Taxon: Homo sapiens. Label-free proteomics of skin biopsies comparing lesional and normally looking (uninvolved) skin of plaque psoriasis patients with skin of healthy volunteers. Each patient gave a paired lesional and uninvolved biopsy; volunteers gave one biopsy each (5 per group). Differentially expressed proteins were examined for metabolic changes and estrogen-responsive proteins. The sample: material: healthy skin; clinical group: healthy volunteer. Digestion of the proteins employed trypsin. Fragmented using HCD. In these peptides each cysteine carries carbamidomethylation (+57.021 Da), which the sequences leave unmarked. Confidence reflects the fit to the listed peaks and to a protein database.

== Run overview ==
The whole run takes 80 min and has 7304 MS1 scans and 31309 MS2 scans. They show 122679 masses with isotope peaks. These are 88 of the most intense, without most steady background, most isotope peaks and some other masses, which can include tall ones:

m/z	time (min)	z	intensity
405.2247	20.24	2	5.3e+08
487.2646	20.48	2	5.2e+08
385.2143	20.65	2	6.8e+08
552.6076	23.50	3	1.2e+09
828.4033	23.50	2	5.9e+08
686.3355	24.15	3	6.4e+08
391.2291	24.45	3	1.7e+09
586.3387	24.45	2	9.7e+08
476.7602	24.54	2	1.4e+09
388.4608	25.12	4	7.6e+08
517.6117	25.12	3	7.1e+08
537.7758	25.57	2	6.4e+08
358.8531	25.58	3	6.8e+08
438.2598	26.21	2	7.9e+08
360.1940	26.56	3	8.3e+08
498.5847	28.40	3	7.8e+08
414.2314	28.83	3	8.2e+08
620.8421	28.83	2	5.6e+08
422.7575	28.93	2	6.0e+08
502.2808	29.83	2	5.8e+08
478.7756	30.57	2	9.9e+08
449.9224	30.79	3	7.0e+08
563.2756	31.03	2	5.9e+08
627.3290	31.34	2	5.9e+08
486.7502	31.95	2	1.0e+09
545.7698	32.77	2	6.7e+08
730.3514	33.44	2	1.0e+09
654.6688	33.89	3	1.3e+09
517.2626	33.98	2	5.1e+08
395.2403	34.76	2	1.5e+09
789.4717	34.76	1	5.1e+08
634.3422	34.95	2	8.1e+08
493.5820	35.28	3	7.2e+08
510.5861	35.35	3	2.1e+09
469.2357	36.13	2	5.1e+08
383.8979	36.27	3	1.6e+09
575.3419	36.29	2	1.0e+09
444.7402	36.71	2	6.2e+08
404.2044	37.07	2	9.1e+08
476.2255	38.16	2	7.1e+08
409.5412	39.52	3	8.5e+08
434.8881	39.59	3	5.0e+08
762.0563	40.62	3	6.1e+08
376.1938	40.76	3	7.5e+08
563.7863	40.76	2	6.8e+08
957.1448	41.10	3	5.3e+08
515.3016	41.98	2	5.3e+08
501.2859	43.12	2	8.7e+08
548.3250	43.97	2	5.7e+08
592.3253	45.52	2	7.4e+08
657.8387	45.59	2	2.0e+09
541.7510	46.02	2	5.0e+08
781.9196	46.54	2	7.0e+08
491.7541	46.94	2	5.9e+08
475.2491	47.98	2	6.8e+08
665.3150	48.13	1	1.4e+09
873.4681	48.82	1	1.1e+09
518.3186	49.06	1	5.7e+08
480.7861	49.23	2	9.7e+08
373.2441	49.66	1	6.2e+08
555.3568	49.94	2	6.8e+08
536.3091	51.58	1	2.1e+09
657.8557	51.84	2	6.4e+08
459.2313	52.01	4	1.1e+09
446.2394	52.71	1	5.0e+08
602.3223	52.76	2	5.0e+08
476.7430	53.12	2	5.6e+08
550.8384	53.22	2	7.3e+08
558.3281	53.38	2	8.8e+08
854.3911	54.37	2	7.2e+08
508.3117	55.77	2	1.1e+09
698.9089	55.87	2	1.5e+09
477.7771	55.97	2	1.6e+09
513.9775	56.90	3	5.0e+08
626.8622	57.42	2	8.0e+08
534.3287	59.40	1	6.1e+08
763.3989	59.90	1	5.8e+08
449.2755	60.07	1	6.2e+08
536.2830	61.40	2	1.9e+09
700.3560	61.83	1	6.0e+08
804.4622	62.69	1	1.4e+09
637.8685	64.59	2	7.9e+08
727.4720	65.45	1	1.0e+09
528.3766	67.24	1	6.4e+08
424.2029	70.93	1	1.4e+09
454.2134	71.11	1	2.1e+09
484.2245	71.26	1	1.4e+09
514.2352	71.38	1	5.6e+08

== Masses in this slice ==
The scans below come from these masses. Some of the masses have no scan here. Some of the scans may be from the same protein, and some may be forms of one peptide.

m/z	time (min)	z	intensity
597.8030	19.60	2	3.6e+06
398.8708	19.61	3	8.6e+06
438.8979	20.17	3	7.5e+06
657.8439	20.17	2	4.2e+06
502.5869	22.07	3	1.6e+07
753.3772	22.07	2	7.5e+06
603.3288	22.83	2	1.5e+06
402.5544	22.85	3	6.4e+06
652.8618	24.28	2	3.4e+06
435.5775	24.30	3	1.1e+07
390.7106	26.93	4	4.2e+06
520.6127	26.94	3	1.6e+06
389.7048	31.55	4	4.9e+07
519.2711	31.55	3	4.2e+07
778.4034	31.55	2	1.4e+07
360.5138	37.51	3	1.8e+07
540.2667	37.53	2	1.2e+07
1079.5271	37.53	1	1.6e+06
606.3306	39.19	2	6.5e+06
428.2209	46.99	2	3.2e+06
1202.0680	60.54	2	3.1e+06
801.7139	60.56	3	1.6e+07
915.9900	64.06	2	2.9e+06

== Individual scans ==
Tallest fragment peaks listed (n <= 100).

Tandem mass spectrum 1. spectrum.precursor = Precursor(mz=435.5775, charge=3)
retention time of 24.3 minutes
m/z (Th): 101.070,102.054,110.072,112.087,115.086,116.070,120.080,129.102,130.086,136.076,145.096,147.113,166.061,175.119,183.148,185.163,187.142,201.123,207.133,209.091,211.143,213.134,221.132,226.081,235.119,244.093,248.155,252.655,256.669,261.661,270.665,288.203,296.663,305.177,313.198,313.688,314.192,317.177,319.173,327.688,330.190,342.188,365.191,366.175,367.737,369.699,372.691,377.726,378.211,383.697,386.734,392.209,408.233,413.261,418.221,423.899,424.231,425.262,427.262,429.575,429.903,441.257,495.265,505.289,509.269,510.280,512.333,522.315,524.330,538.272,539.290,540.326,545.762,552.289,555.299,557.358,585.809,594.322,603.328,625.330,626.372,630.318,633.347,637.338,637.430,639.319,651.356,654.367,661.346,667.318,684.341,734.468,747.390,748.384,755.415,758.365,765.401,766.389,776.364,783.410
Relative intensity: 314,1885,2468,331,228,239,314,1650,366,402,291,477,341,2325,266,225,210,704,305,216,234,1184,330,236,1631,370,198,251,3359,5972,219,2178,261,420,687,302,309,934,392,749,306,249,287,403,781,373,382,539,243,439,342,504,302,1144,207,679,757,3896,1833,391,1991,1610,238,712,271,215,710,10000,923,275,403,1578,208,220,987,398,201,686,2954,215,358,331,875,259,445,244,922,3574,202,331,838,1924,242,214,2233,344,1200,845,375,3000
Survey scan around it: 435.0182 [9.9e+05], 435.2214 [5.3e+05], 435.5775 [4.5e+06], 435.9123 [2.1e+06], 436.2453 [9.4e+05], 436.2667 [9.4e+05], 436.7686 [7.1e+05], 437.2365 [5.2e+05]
Likeliest peptide: VGRQVNEPHIR
Estimated confidence: 0.99
Other possibilities: -
Fragment annotation: 522.315 -> y(4) | 261.661 -> y(4)^2+ | 425.262 -> y(3) | 654.367 -> b(6) | 783.410 -> b(7) | 603.328 -> y(10)^2+ | 110.072 -> imm. H | 175.119 -> y(1) | 755.415 -> a(7) | 288.203 -> y(2) | 429.903 -> precursor-NH3^3+ | 102.054 -> imm. E | 129.102 -> a(2) | 235.119 -> int PH | 441.257 -> b(4) | 540.326 -> b(5) | 765.401 -> y(6) | 213.134 -> y(3)^2+ | 413.261 -> a(4) | 317.177 -> y(5)-H2O^2+ | 651.356 -> y(5) | 633.347 -> y(5)-H2O | 766.389 -> b(7)-NH3 | 424.231 -> b(4)-NH3 | 327.688 -> b(6)^2+ | 505.289 -> y(4)-NH3 | 512.333 -> a(5) | 313.198 -> b(3) | 594.322 -> y(10)-H2O^2+ | 392.209 -> b(7)^2+ | 383.697 -> b(7)-NH3^2+ | 319.173 -> b(6)-NH3^2+ | 429.575 -> precursor-H2O^3+ | 244.093 -> int NE | 626.372 -> a(6) | 112.087 -> imm. R-NH3 | 221.132 -> b(4)^2+ | 101.070 -> imm. Q | 408.233 -> y(3)-NH3 | 509.269 -> b(9)^2+ | 637.338 -> b(6)-NH3 | 342.188 -> int GRQ | 747.390 -> y(6)-H2O | 226.081 -> int NE-H2O | 270.665 -> b(5)^2+

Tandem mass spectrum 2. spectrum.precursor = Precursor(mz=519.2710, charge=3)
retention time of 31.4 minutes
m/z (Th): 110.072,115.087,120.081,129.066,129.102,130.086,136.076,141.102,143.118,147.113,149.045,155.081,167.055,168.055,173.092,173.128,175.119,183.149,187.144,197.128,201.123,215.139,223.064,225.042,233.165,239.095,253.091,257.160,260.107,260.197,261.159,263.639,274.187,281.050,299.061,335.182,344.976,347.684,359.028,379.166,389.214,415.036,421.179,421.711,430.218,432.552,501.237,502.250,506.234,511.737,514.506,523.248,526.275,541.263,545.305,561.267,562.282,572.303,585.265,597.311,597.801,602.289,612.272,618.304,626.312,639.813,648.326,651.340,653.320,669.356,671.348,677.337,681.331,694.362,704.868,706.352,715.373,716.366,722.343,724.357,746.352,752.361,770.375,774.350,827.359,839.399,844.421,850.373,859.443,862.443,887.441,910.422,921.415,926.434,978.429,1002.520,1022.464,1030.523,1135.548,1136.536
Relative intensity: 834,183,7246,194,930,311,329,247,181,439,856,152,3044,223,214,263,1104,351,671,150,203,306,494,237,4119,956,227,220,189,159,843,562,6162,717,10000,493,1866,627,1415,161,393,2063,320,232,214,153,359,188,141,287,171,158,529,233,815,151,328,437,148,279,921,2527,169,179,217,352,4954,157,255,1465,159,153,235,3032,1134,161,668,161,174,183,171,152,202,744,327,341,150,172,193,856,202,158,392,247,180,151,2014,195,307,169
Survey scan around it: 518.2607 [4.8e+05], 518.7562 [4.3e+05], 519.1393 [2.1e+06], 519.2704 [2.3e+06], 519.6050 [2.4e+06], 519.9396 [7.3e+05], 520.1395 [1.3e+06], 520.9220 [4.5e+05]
Likeliest peptide: FLTAGRTDPAHDVR
Estimated confidence: 0.99
Other possibilities: -
Fragment annotation: 120.081 -> imm. F | 274.187 -> y(2) | 648.326 -> y(12)^2+ | 233.165 -> a(2) | 694.362 -> y(6) | 704.868 -> y(13)^2+ | 175.119 -> y(1) | 597.801 -> y(11)^2+ | 862.443 -> b(8) | 261.159 -> b(2) | 110.072 -> imm. H | 187.144 -> int LT-CO | 347.684 -> y(6)^2+ | 263.639 -> y(4)^2+ | 526.275 -> y(4) | 389.214 -> y(3) | 639.813 -> y(12)-NH3^2+ | 562.282 -> y(10)^2+ | 421.179 -> int DPAH | 215.139 -> int LT | 597.311 -> y(5) | 253.091 -> int HD | 257.160 -> y(2)-NH3 | 173.092 -> int TA | 1030.523 -> b(10) | 129.066 -> int AG | 677.337 -> y(6)-NH3 | 432.552 -> y(12)^3+ | 155.081 -> int TA-H2O | 197.128 -> int LT-H2O

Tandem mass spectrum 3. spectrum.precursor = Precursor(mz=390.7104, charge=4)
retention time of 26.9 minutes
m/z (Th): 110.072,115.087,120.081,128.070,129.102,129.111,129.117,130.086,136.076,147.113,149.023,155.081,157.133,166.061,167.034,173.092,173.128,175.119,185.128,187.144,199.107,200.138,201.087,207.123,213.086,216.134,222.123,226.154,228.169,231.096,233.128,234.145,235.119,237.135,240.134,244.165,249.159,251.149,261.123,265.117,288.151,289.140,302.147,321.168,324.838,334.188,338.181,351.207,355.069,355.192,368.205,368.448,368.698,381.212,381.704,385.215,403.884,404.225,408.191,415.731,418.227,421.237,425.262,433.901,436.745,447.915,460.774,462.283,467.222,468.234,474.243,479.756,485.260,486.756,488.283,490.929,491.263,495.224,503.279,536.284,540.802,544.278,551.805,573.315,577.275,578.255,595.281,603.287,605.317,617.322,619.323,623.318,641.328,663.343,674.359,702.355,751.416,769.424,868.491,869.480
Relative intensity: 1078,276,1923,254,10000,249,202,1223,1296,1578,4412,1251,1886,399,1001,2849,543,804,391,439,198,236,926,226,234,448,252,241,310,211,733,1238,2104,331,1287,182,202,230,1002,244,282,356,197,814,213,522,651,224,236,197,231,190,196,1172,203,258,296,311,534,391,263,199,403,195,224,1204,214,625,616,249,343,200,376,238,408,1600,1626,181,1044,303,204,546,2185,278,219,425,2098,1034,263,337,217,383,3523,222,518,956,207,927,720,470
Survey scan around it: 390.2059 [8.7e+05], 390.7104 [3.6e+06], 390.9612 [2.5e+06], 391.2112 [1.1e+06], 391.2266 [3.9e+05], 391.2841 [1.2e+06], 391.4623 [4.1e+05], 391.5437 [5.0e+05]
Likeliest peptide: AEEKPHVKPYFSK
Estimated confidence: 0.99
Other possibilities: -
Fragment annotation: 129.102 -> y(1)-H2O | 641.328 -> y(5) | 173.092 -> a(2) | 551.805 -> y(9)^2+ | 120.081 -> imm. F | 147.113 -> y(1) | 136.076 -> imm. Y | 234.145 -> y(2) | 130.086 -> y(1)-NH3 | 381.212 -> y(3) | 110.072 -> imm. H | 503.279 -> y(8)^2+ | 769.424 -> y(6) | 201.087 -> b(2) | 321.168 -> y(5)^2+ | 868.491 -> y(7) | 462.283 -> int KPHV | 544.278 -> y(4) | 408.191 -> int PYF | 334.188 -> int PHV | 216.134 -> y(2)-H2O | 488.283 -> int VKPY | 623.318 -> y(5)-H2O | 536.284 -> int KPYF | 385.215 -> y(6)^2+ | 368.205 -> y(9)^3+ | 751.416 -> y(6)-H2O | 495.224 -> int PYFS

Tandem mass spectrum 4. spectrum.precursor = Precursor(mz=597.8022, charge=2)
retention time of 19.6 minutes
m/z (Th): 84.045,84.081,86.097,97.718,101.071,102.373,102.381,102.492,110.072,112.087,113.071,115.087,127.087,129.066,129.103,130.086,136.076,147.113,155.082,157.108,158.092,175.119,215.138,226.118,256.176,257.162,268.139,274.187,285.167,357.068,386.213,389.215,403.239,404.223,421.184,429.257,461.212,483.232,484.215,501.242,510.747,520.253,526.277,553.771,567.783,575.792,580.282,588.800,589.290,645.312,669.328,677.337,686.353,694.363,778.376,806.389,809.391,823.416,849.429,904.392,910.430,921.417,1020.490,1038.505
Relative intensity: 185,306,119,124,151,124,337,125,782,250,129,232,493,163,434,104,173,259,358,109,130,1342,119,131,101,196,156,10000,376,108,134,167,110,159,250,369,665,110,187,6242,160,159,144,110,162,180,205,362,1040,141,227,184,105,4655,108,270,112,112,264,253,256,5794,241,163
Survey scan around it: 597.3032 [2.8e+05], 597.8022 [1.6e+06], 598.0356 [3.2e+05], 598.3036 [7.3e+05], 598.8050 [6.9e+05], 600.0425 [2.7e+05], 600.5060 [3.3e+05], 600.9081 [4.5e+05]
Relative to scan 2, the neutral mass is about 361.20 Da lighter. Shared peaks include scan 2's y(1), y(2), y(3), y(4) and y(6). Moved by the same mass: that scan's b(8) to 501.242 (b(5) here), b(10) to 669.328 (b(7) here).
Likeliest peptide: AGRTDPAHDVR
Estimated confidence: 0.99
Other possibilities: -
Fragment annotation: 274.187 -> y(2) | 501.242 -> b(5) | 921.417 -> b(9) | 694.363 -> y(6) | 175.119 -> y(1) | 589.290 -> precursor-NH3^2+ | 110.072 -> imm. H | 461.212 -> b(9)^2+ | 285.167 -> b(3) | 588.800 -> precursor-H2O^2+ | 806.389 -> b(8) | 910.430 -> y(8) | 904.392 -> b(9)-NH3 | 112.087 -> imm. R-NH3 | 421.184 -> int DPAH | 1020.490 -> b(10) | 669.328 -> b(7) | 580.282 -> b(6)-H2O | 257.162 -> y(2)-NH3 | 484.215 -> b(5)-NH3 | 677.337 -> y(6)-NH3 | 389.215 -> y(3) | 129.066 -> b(2) | 510.747 -> b(10)^2+ | 520.253 -> int PAHDV | 268.139 -> b(3)-NH3 | 101.071 -> a(2) | 526.277 -> y(4) | 386.213 -> b(4) | 158.092 -> y(1)-NH3 | 809.391 -> y(7) | 483.232 -> b(5)-H2O | 553.771 -> y(10)-NH3^2+ | 157.108 -> y(1)-H2O | 256.176 -> y(2)-H2O

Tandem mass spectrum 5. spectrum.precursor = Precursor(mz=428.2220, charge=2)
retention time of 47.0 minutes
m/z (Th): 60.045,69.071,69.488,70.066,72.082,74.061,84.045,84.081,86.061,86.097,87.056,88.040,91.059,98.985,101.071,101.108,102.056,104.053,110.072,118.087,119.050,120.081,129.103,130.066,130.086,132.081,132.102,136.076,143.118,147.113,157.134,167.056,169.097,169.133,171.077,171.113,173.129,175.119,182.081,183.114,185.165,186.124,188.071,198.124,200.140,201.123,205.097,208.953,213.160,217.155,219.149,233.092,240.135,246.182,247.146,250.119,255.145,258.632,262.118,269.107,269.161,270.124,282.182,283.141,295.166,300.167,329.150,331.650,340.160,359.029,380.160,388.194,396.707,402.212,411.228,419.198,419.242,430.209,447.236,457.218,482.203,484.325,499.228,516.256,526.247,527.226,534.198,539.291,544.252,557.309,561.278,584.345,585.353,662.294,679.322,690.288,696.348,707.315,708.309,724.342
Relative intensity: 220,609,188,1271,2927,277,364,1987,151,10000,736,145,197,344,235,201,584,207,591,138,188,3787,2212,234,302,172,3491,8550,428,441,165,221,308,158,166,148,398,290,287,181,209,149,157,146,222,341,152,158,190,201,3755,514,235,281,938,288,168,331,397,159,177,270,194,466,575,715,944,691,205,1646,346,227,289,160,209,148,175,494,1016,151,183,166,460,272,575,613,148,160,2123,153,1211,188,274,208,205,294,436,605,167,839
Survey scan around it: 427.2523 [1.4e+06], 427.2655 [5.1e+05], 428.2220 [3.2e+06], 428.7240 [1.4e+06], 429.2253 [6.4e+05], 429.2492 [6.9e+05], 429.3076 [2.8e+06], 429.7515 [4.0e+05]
Likeliest peptide: KGNFNYI
Estimated confidence: 0.95
Other possibilities: -
Fragment annotation: 86.097 -> imm. L/I | 136.076 -> imm. Y | 120.081 -> imm. F | 132.102 -> y(1) | 544.252 -> b(5)-NH3 | 84.081 -> imm. K-NH3 | 561.278 -> b(5) | 447.236 -> b(4) | 724.342 -> b(6) | 87.056 -> imm. N | 300.167 -> b(3) | 707.315 -> b(6)-NH3 | 295.166 -> y(2) | 430.209 -> b(4)-NH3 | 283.141 -> b(3)-NH3 | 696.348 -> a(6) | 262.118 -> int NF | 169.097 -> b(2)-NH3 | 101.108 -> a(1) | 419.242 -> a(4) | 186.124 -> b(2)

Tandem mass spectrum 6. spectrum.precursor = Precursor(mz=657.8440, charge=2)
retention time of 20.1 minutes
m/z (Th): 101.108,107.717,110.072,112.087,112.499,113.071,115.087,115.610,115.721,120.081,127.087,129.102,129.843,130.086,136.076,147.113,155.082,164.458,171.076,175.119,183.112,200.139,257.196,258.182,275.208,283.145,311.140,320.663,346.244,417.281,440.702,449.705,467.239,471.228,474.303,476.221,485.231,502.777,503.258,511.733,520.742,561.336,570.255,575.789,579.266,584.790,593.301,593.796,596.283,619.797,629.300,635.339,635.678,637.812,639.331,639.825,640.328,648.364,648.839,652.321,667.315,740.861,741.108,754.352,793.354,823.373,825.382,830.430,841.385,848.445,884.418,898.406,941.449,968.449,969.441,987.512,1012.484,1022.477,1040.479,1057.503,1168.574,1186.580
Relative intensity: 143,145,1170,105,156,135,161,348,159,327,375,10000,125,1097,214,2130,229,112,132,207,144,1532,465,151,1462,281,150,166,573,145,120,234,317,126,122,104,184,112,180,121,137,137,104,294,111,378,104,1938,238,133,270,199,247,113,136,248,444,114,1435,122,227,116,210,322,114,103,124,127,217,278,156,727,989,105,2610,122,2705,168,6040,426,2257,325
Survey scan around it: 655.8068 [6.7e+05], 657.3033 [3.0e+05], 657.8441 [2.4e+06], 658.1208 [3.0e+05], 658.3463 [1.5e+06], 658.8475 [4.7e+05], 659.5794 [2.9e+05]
Likeliest peptide: FYREASSGAAKK
Estimated confidence: 0.99
Other possibilities: -
Fragment annotation: 129.102 -> y(1)-H2O | 1040.479 -> b(10) | 1012.484 -> a(10) | 969.441 -> b(9) | 1168.574 -> b(11) | 147.113 -> y(1) | 200.139 -> int AK | 275.208 -> y(2) | 648.839 -> precursor-H2O^2+ | 130.086 -> y(1)-NH3 | 941.449 -> a(9) | 898.406 -> b(8) | 346.244 -> y(3) | 257.196 -> y(2)-H2O | 584.790 -> b(11)^2+ | 120.081 -> imm. F | 754.352 -> b(6) | 467.239 -> b(3) | 575.789 -> b(11)-H2O^2+ | 283.145 -> a(2) | 848.445 -> y(9) | 596.283 -> b(4) | 449.705 -> b(8)^2+ | 667.315 -> b(5) | 841.385 -> b(7) | 136.076 -> imm. Y | 1022.477 -> b(10)-H2O | 258.182 -> y(2)-NH3 | 311.140 -> b(2) | 417.281 -> y(4) | 101.108 -> imm. K | 520.742 -> b(10)^2+ | 561.336 -> y(6) | 830.430 -> y(9)-H2O | 474.303 -> y(5) | 987.512 -> y(10)-NH3 | 511.733 -> b(10)-H2O^2+ | 440.702 -> b(8)-H2O^2+ | 648.364 -> y(7) | 502.777 -> y(10)^2+ | 112.087 -> imm. R-NH3 | 476.221 -> b(9)-H2O^2+ | 823.373 -> b(7)-H2O

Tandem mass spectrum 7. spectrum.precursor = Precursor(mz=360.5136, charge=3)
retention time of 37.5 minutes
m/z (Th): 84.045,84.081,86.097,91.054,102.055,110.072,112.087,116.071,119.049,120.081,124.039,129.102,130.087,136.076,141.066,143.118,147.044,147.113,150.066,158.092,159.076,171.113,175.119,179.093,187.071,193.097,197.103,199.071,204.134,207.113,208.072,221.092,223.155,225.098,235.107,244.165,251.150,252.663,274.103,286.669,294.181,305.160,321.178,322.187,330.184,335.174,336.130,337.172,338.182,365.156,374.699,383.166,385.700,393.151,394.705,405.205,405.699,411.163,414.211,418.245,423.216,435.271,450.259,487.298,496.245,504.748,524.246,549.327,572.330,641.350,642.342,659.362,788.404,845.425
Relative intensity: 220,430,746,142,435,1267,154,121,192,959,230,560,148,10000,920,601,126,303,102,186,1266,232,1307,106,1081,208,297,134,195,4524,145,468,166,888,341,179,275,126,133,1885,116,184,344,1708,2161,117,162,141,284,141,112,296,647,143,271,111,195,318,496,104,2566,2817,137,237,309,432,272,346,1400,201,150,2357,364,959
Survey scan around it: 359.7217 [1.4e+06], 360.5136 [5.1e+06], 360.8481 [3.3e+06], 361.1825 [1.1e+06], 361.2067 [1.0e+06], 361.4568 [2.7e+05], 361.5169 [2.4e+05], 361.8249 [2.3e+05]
Likeliest peptide: AYGESHLFR
Estimated confidence: 0.99
Other possibilities: -
Fragment annotation: 136.076 -> imm. Y | 207.113 -> a(2) | 435.271 -> y(3) | 423.216 -> y(7)^2+ | 659.362 -> y(5) | 330.184 -> y(5)^2+ | 286.669 -> y(4)^2+ | 322.187 -> y(2) | 572.330 -> y(4) | 175.119 -> y(1) | 110.072 -> imm. H | 159.076 -> int GE-CO | 187.071 -> int GE | 120.081 -> imm. F | 845.425 -> y(7) | 225.098 -> int SH | 86.097 -> imm. L/I | 385.700 -> y(6)-H2O^2+ | 414.211 -> y(7)-H2O^2+ | 221.092 -> int YG | 102.055 -> imm. E | 504.748 -> y(8)^2+ | 788.404 -> y(6) | 321.178 -> y(5)-H2O^2+ | 235.107 -> b(2) | 411.163 -> int GESH | 197.103 -> int SH-CO | 338.182 -> int SHL | 251.150 -> int HL | 394.705 -> y(6)^2+ | 84.045 -> imm. E-H2O | 193.097 -> int YG-CO | 641.350 -> y(5)-H2O | 158.092 -> y(1)-NH3 | 305.160 -> y(2)-NH3 | 223.155 -> int HL-CO | 112.087 -> imm. R-NH3 | 274.103 -> int GES | 418.245 -> y(3)-NH3

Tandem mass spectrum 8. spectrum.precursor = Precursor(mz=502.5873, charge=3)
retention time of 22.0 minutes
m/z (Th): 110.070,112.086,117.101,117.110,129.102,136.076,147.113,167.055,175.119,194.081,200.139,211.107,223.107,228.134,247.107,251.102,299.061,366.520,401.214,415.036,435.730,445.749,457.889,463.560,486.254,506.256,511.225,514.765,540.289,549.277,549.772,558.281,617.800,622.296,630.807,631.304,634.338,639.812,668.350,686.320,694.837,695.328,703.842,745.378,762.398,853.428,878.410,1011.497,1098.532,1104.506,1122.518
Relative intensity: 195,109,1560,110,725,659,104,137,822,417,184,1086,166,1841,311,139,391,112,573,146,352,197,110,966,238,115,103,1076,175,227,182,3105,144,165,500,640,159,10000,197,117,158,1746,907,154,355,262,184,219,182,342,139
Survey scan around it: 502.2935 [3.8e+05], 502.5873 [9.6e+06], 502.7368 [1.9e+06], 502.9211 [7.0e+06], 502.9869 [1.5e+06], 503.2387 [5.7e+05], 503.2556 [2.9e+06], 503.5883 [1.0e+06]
Likeliest peptide: VQYSGTGQQRPER
Estimated confidence: 0.99
Other possibilities: -
Fragment annotation: 639.812 -> y(11)^2+ | 558.281 -> y(10)^2+ | 228.134 -> b(2) | 695.328 -> y(12)-NH3^2+ | 211.107 -> b(2)-NH3 | 514.765 -> y(9)^2+ | 703.842 -> y(12)^2+ | 175.119 -> y(1) | 136.076 -> imm. Y | 631.304 -> y(11)-NH3^2+ | 401.214 -> y(3) | 630.807 -> y(11)-H2O^2+ | 435.730 -> y(7)^2+ | 853.428 -> y(7)-NH3 | 486.254 -> y(8)^2+ | 549.277 -> y(10)-H2O^2+ | 1011.497 -> y(9)-NH3 | 668.350 -> y(5)-NH3 | 200.139 -> a(2) | 549.772 -> y(10)-NH3^2+ | 1098.532 -> y(10)-NH3 | 540.289 -> y(4)-NH3 | 223.107 -> int YS-CO | 694.837 -> y(12)-H2O^2+ | 251.102 -> int YS | 506.256 -> y(9)-NH3^2+ | 112.086 -> imm. R-NH3

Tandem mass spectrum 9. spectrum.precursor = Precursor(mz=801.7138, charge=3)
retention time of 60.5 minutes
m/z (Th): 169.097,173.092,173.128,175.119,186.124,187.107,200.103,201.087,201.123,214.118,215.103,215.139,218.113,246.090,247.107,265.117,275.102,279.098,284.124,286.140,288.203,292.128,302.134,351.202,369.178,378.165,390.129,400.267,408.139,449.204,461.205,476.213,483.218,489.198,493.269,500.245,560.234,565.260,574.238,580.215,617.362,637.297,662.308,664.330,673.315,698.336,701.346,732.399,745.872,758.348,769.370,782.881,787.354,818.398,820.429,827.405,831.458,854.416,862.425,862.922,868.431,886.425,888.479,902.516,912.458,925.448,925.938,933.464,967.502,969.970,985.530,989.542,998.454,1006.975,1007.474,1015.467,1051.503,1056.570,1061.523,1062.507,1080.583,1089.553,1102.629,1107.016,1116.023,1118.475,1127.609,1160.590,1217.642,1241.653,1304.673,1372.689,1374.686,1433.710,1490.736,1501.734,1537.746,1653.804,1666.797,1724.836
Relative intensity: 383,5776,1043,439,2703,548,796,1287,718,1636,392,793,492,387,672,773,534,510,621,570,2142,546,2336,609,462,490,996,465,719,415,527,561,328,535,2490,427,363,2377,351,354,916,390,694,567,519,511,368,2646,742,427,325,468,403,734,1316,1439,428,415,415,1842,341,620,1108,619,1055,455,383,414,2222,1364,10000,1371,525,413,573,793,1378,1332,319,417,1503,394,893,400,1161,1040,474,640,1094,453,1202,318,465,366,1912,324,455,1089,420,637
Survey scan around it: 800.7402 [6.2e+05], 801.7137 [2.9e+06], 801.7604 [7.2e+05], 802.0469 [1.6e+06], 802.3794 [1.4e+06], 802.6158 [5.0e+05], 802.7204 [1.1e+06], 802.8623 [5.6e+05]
Likeliest peptide: TAEYDVAYGESHLFRVPSYQA
Estimated confidence: 0.99
Other possibilities: -
Fragment annotation: 173.092 -> b(2) | 565.260 -> y(5) | 302.134 -> b(3) | 967.502 -> y(8) | 1490.736 -> y(13) | 862.922 -> y(15)^2+ | 1080.583 -> y(9) | 827.405 -> y(14)^2+ | 1051.503 -> y(18)^2+ | 969.970 -> y(17)^2+ | 820.429 -> y(7) | 201.087 -> y(2)-NH3 | 1304.673 -> y(11) | 1116.023 -> y(19)^2+ | 1217.642 -> y(10) | 1653.804 -> y(14) | 912.458 -> y(16)^2+ | 390.129 -> int EYD-H2O | 200.103 -> y(2)-H2O | 745.872 -> y(13)^2+ | 818.398 -> y(14)-H2O^2+ | 408.139 -> int EYD | 1724.836 -> y(15) | 284.124 -> b(3)-H2O | 286.140 -> int DVA | 664.330 -> y(6) | 476.213 -> int PSYQ | 292.128 -> int AYG | 218.113 -> y(2) | 378.165 -> int YDV | 449.204 -> int YDVA | 854.416 -> y(15)-NH3^2+ | 1107.016 -> y(19)-H2O^2+ | 1433.710 -> y(12)

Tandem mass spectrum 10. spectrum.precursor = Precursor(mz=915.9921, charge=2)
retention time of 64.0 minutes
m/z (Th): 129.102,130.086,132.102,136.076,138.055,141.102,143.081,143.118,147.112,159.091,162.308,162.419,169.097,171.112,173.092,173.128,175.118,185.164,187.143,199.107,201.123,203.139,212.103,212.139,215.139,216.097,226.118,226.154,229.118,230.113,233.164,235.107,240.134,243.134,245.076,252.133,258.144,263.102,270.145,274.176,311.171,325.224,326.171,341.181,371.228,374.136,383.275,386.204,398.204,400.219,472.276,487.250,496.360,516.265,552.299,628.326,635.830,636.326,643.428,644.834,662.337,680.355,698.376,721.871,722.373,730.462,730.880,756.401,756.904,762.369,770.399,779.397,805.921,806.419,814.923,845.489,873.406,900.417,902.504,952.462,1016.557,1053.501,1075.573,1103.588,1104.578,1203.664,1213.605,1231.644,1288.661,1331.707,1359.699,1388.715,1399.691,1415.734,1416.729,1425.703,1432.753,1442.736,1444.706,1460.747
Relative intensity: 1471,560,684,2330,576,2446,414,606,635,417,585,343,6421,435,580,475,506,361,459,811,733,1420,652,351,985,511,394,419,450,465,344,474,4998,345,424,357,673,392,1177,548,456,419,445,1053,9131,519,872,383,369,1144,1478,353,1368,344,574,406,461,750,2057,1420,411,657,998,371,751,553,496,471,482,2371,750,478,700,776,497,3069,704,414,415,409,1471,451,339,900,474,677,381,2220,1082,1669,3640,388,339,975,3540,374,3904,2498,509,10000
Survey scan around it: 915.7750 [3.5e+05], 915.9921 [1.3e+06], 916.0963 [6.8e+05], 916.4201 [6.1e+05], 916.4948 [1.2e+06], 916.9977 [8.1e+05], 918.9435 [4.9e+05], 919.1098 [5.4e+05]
Likeliest peptide: RLLLFSDGNSQGATPAAI
Estimated confidence: 0.99
Other possibilities: -
Fragment annotation: 1460.747 -> b(14) | 371.228 -> y(4) | 169.097 -> int PA | 240.134 -> int PAA | 1432.753 -> a(14) | 1359.699 -> b(13) | 845.489 -> b(7) | 1442.736 -> b(14)-H2O | 141.102 -> int PA-CO | 1231.644 -> b(11) | 643.428 -> b(5) | 1331.707 -> a(13) | 472.276 -> y(5) | 1016.557 -> b(9) | 203.139 -> y(2) | 644.834 -> b(12)^2+ | 496.360 -> b(4) | 270.145 -> int ATP | 1288.661 -> b(12) | 341.181 -> int ATPA | 1103.588 -> b(10) | 383.275 -> b(3) | 199.107 -> int TP | 806.419 -> b(16)-NH3^2+ | 770.399 -> b(15)-H2O^2+ | 636.326 -> b(12)-NH3^2+ | 805.921 -> b(16)-H2O^2+ | 132.102 -> y(1) | 680.355 -> b(13)^2+ | 212.103 -> int GAT-H2O | 173.092 -> int AT | 552.299 -> b(10)^2+ | 730.462 -> b(6) | 274.176 -> y(3) | 216.097 -> int SQ | 814.923 -> b(16)^2+ | 730.880 -> b(14)^2+ | 779.397 -> b(15)^2+ | 235.107 -> int FS | 230.113 -> int GAT | 635.830 -> b(12)-H2O^2+ | 171.112 -> int TP-CO | 902.504 -> b(8) | 143.081 -> int AA | 721.871 -> b(14)-H2O^2+ | 252.133 -> int ATP-H2O

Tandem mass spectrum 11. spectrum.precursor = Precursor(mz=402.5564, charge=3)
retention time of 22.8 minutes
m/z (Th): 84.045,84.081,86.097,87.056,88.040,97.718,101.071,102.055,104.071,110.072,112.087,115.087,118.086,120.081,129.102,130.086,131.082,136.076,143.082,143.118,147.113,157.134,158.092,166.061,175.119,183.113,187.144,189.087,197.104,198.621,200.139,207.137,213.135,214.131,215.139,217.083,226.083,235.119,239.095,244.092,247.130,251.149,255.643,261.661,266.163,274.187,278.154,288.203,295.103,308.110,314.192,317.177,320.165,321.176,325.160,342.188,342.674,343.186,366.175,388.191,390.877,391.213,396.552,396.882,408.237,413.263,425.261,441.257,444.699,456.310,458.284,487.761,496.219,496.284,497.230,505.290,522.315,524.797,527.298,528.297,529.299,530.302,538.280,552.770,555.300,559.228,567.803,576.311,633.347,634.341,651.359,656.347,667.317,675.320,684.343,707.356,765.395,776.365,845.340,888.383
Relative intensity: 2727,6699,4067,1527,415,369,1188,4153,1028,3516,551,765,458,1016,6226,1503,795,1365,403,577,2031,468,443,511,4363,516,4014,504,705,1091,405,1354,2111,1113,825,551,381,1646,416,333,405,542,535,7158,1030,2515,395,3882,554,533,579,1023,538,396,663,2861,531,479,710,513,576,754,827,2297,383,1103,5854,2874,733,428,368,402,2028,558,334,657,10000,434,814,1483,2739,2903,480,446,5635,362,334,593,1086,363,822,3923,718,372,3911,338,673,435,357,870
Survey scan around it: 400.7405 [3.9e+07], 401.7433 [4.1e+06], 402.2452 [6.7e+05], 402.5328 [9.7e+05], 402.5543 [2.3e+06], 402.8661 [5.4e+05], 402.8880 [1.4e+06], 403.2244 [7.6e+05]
Relative to scan 1, this peptide measures about 99.06 Da lighter. Shared peaks include that scan's y(1), y(2), y(3), y(3)^2+, y(4), y(4)^2+, y(5) and y(6). Shifted by that mass, divided by the ion's charge: scan 1's b(3) to 214.131 (b(2) here), b(4) to 342.188 (b(3) here), b(5) to 441.257 (b(4) here), b(6) to 555.300 (b(5) here), b(6)^2+ to 278.154 (b(5)^2+ here).
Likeliest peptide: GRQVNEPHIR
Estimated confidence: 0.99
Other possibilities: -
Fragment annotation: 522.315 -> y(4) | 261.661 -> y(4)^2+ | 425.261 -> y(3) | 555.300 -> b(5) | 175.119 -> y(1) | 102.055 -> imm. E | 86.097 -> imm. L/I | 656.347 -> a(6) | 684.343 -> b(6) | 288.203 -> y(2) | 110.072 -> imm. H | 441.257 -> b(4) | 342.188 -> b(3) | 84.045 -> imm. E-H2O | 396.882 -> precursor-NH3^3+ | 213.135 -> y(3)^2+ | 235.119 -> int PH | 87.056 -> imm. N | 101.071 -> imm. Q | 214.131 -> b(2) | 413.263 -> a(4) | 633.347 -> y(5)-H2O | 317.177 -> y(5)-H2O^2+ | 396.552 -> precursor-H2O^3+ | 651.359 -> y(5) | 667.317 -> b(6)-NH3 | 197.104 -> b(2)-NH3 | 765.395 -> y(6) | 325.160 -> b(3)-NH3 | 505.290 -> y(4)-NH3 | 314.192 -> a(3) | 112.087 -> imm. R-NH3 | 251.149 -> int HI | 342.674 -> b(6)^2+ | 158.092 -> y(1)-NH3 | 487.761 -> y(8)-H2O^2+ | 278.154 -> b(5)^2+ | 408.237 -> y(3)-NH3 | 226.083 -> int NE-H2O | 244.092 -> int NE

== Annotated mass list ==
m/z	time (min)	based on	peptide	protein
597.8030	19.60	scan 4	AGRTDPAHDVR	COL6A1
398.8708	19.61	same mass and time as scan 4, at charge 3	AGRTDPAHDVR	COL6A1
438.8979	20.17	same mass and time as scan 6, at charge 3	FYREASSGAAKK	COL6A1
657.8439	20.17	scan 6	FYREASSGAAKK	COL6A1
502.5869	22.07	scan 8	VQYSGTGQQRPER	COL6A1
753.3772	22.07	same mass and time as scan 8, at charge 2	VQYSGTGQQRPER	COL6A1
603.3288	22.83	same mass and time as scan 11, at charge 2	GRQVNEPHIR	COL6A1
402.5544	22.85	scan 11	GRQVNEPHIR	COL6A1
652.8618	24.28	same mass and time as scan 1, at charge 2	VGRQVNEPHIR	COL6A1
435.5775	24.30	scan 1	VGRQVNEPHIR	COL6A1
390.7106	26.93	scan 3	AEEKPHVKPYFSK	MYLK
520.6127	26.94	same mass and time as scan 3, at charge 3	AEEKPHVKPYFSK	MYLK
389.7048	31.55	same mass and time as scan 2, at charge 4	FLTAGRTDPAHDVR	COL6A1
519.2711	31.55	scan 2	FLTAGRTDPAHDVR	COL6A1
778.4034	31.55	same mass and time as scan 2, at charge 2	FLTAGRTDPAHDVR	COL6A1
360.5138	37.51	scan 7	AYGESHLFR	COL6A1
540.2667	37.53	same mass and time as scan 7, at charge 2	AYGESHLFR	COL6A1
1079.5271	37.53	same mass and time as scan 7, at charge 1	AYGESHLFR	COL6A1
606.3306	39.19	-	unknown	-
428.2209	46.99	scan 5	KGNFNYI	MYL12A (or a close relative)
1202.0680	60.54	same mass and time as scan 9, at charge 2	TAEYDVAYGESHLFRVPSYQA	COL6A1
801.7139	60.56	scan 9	TAEYDVAYGESHLFRVPSYQA	COL6A1
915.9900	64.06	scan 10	RLLLFSDGNSQGATPAAI	COL6A1

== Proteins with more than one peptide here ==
- Scans 1, 2, 4, 6, 7, 8, 9, 10 and 11: 9 peptides of Collagen alpha-1(VI) chain (COL6A1, P12109). These scans cover residues 859-872, 876-888, 926-955, 974-984 and 991-1011 of its 1028 residues.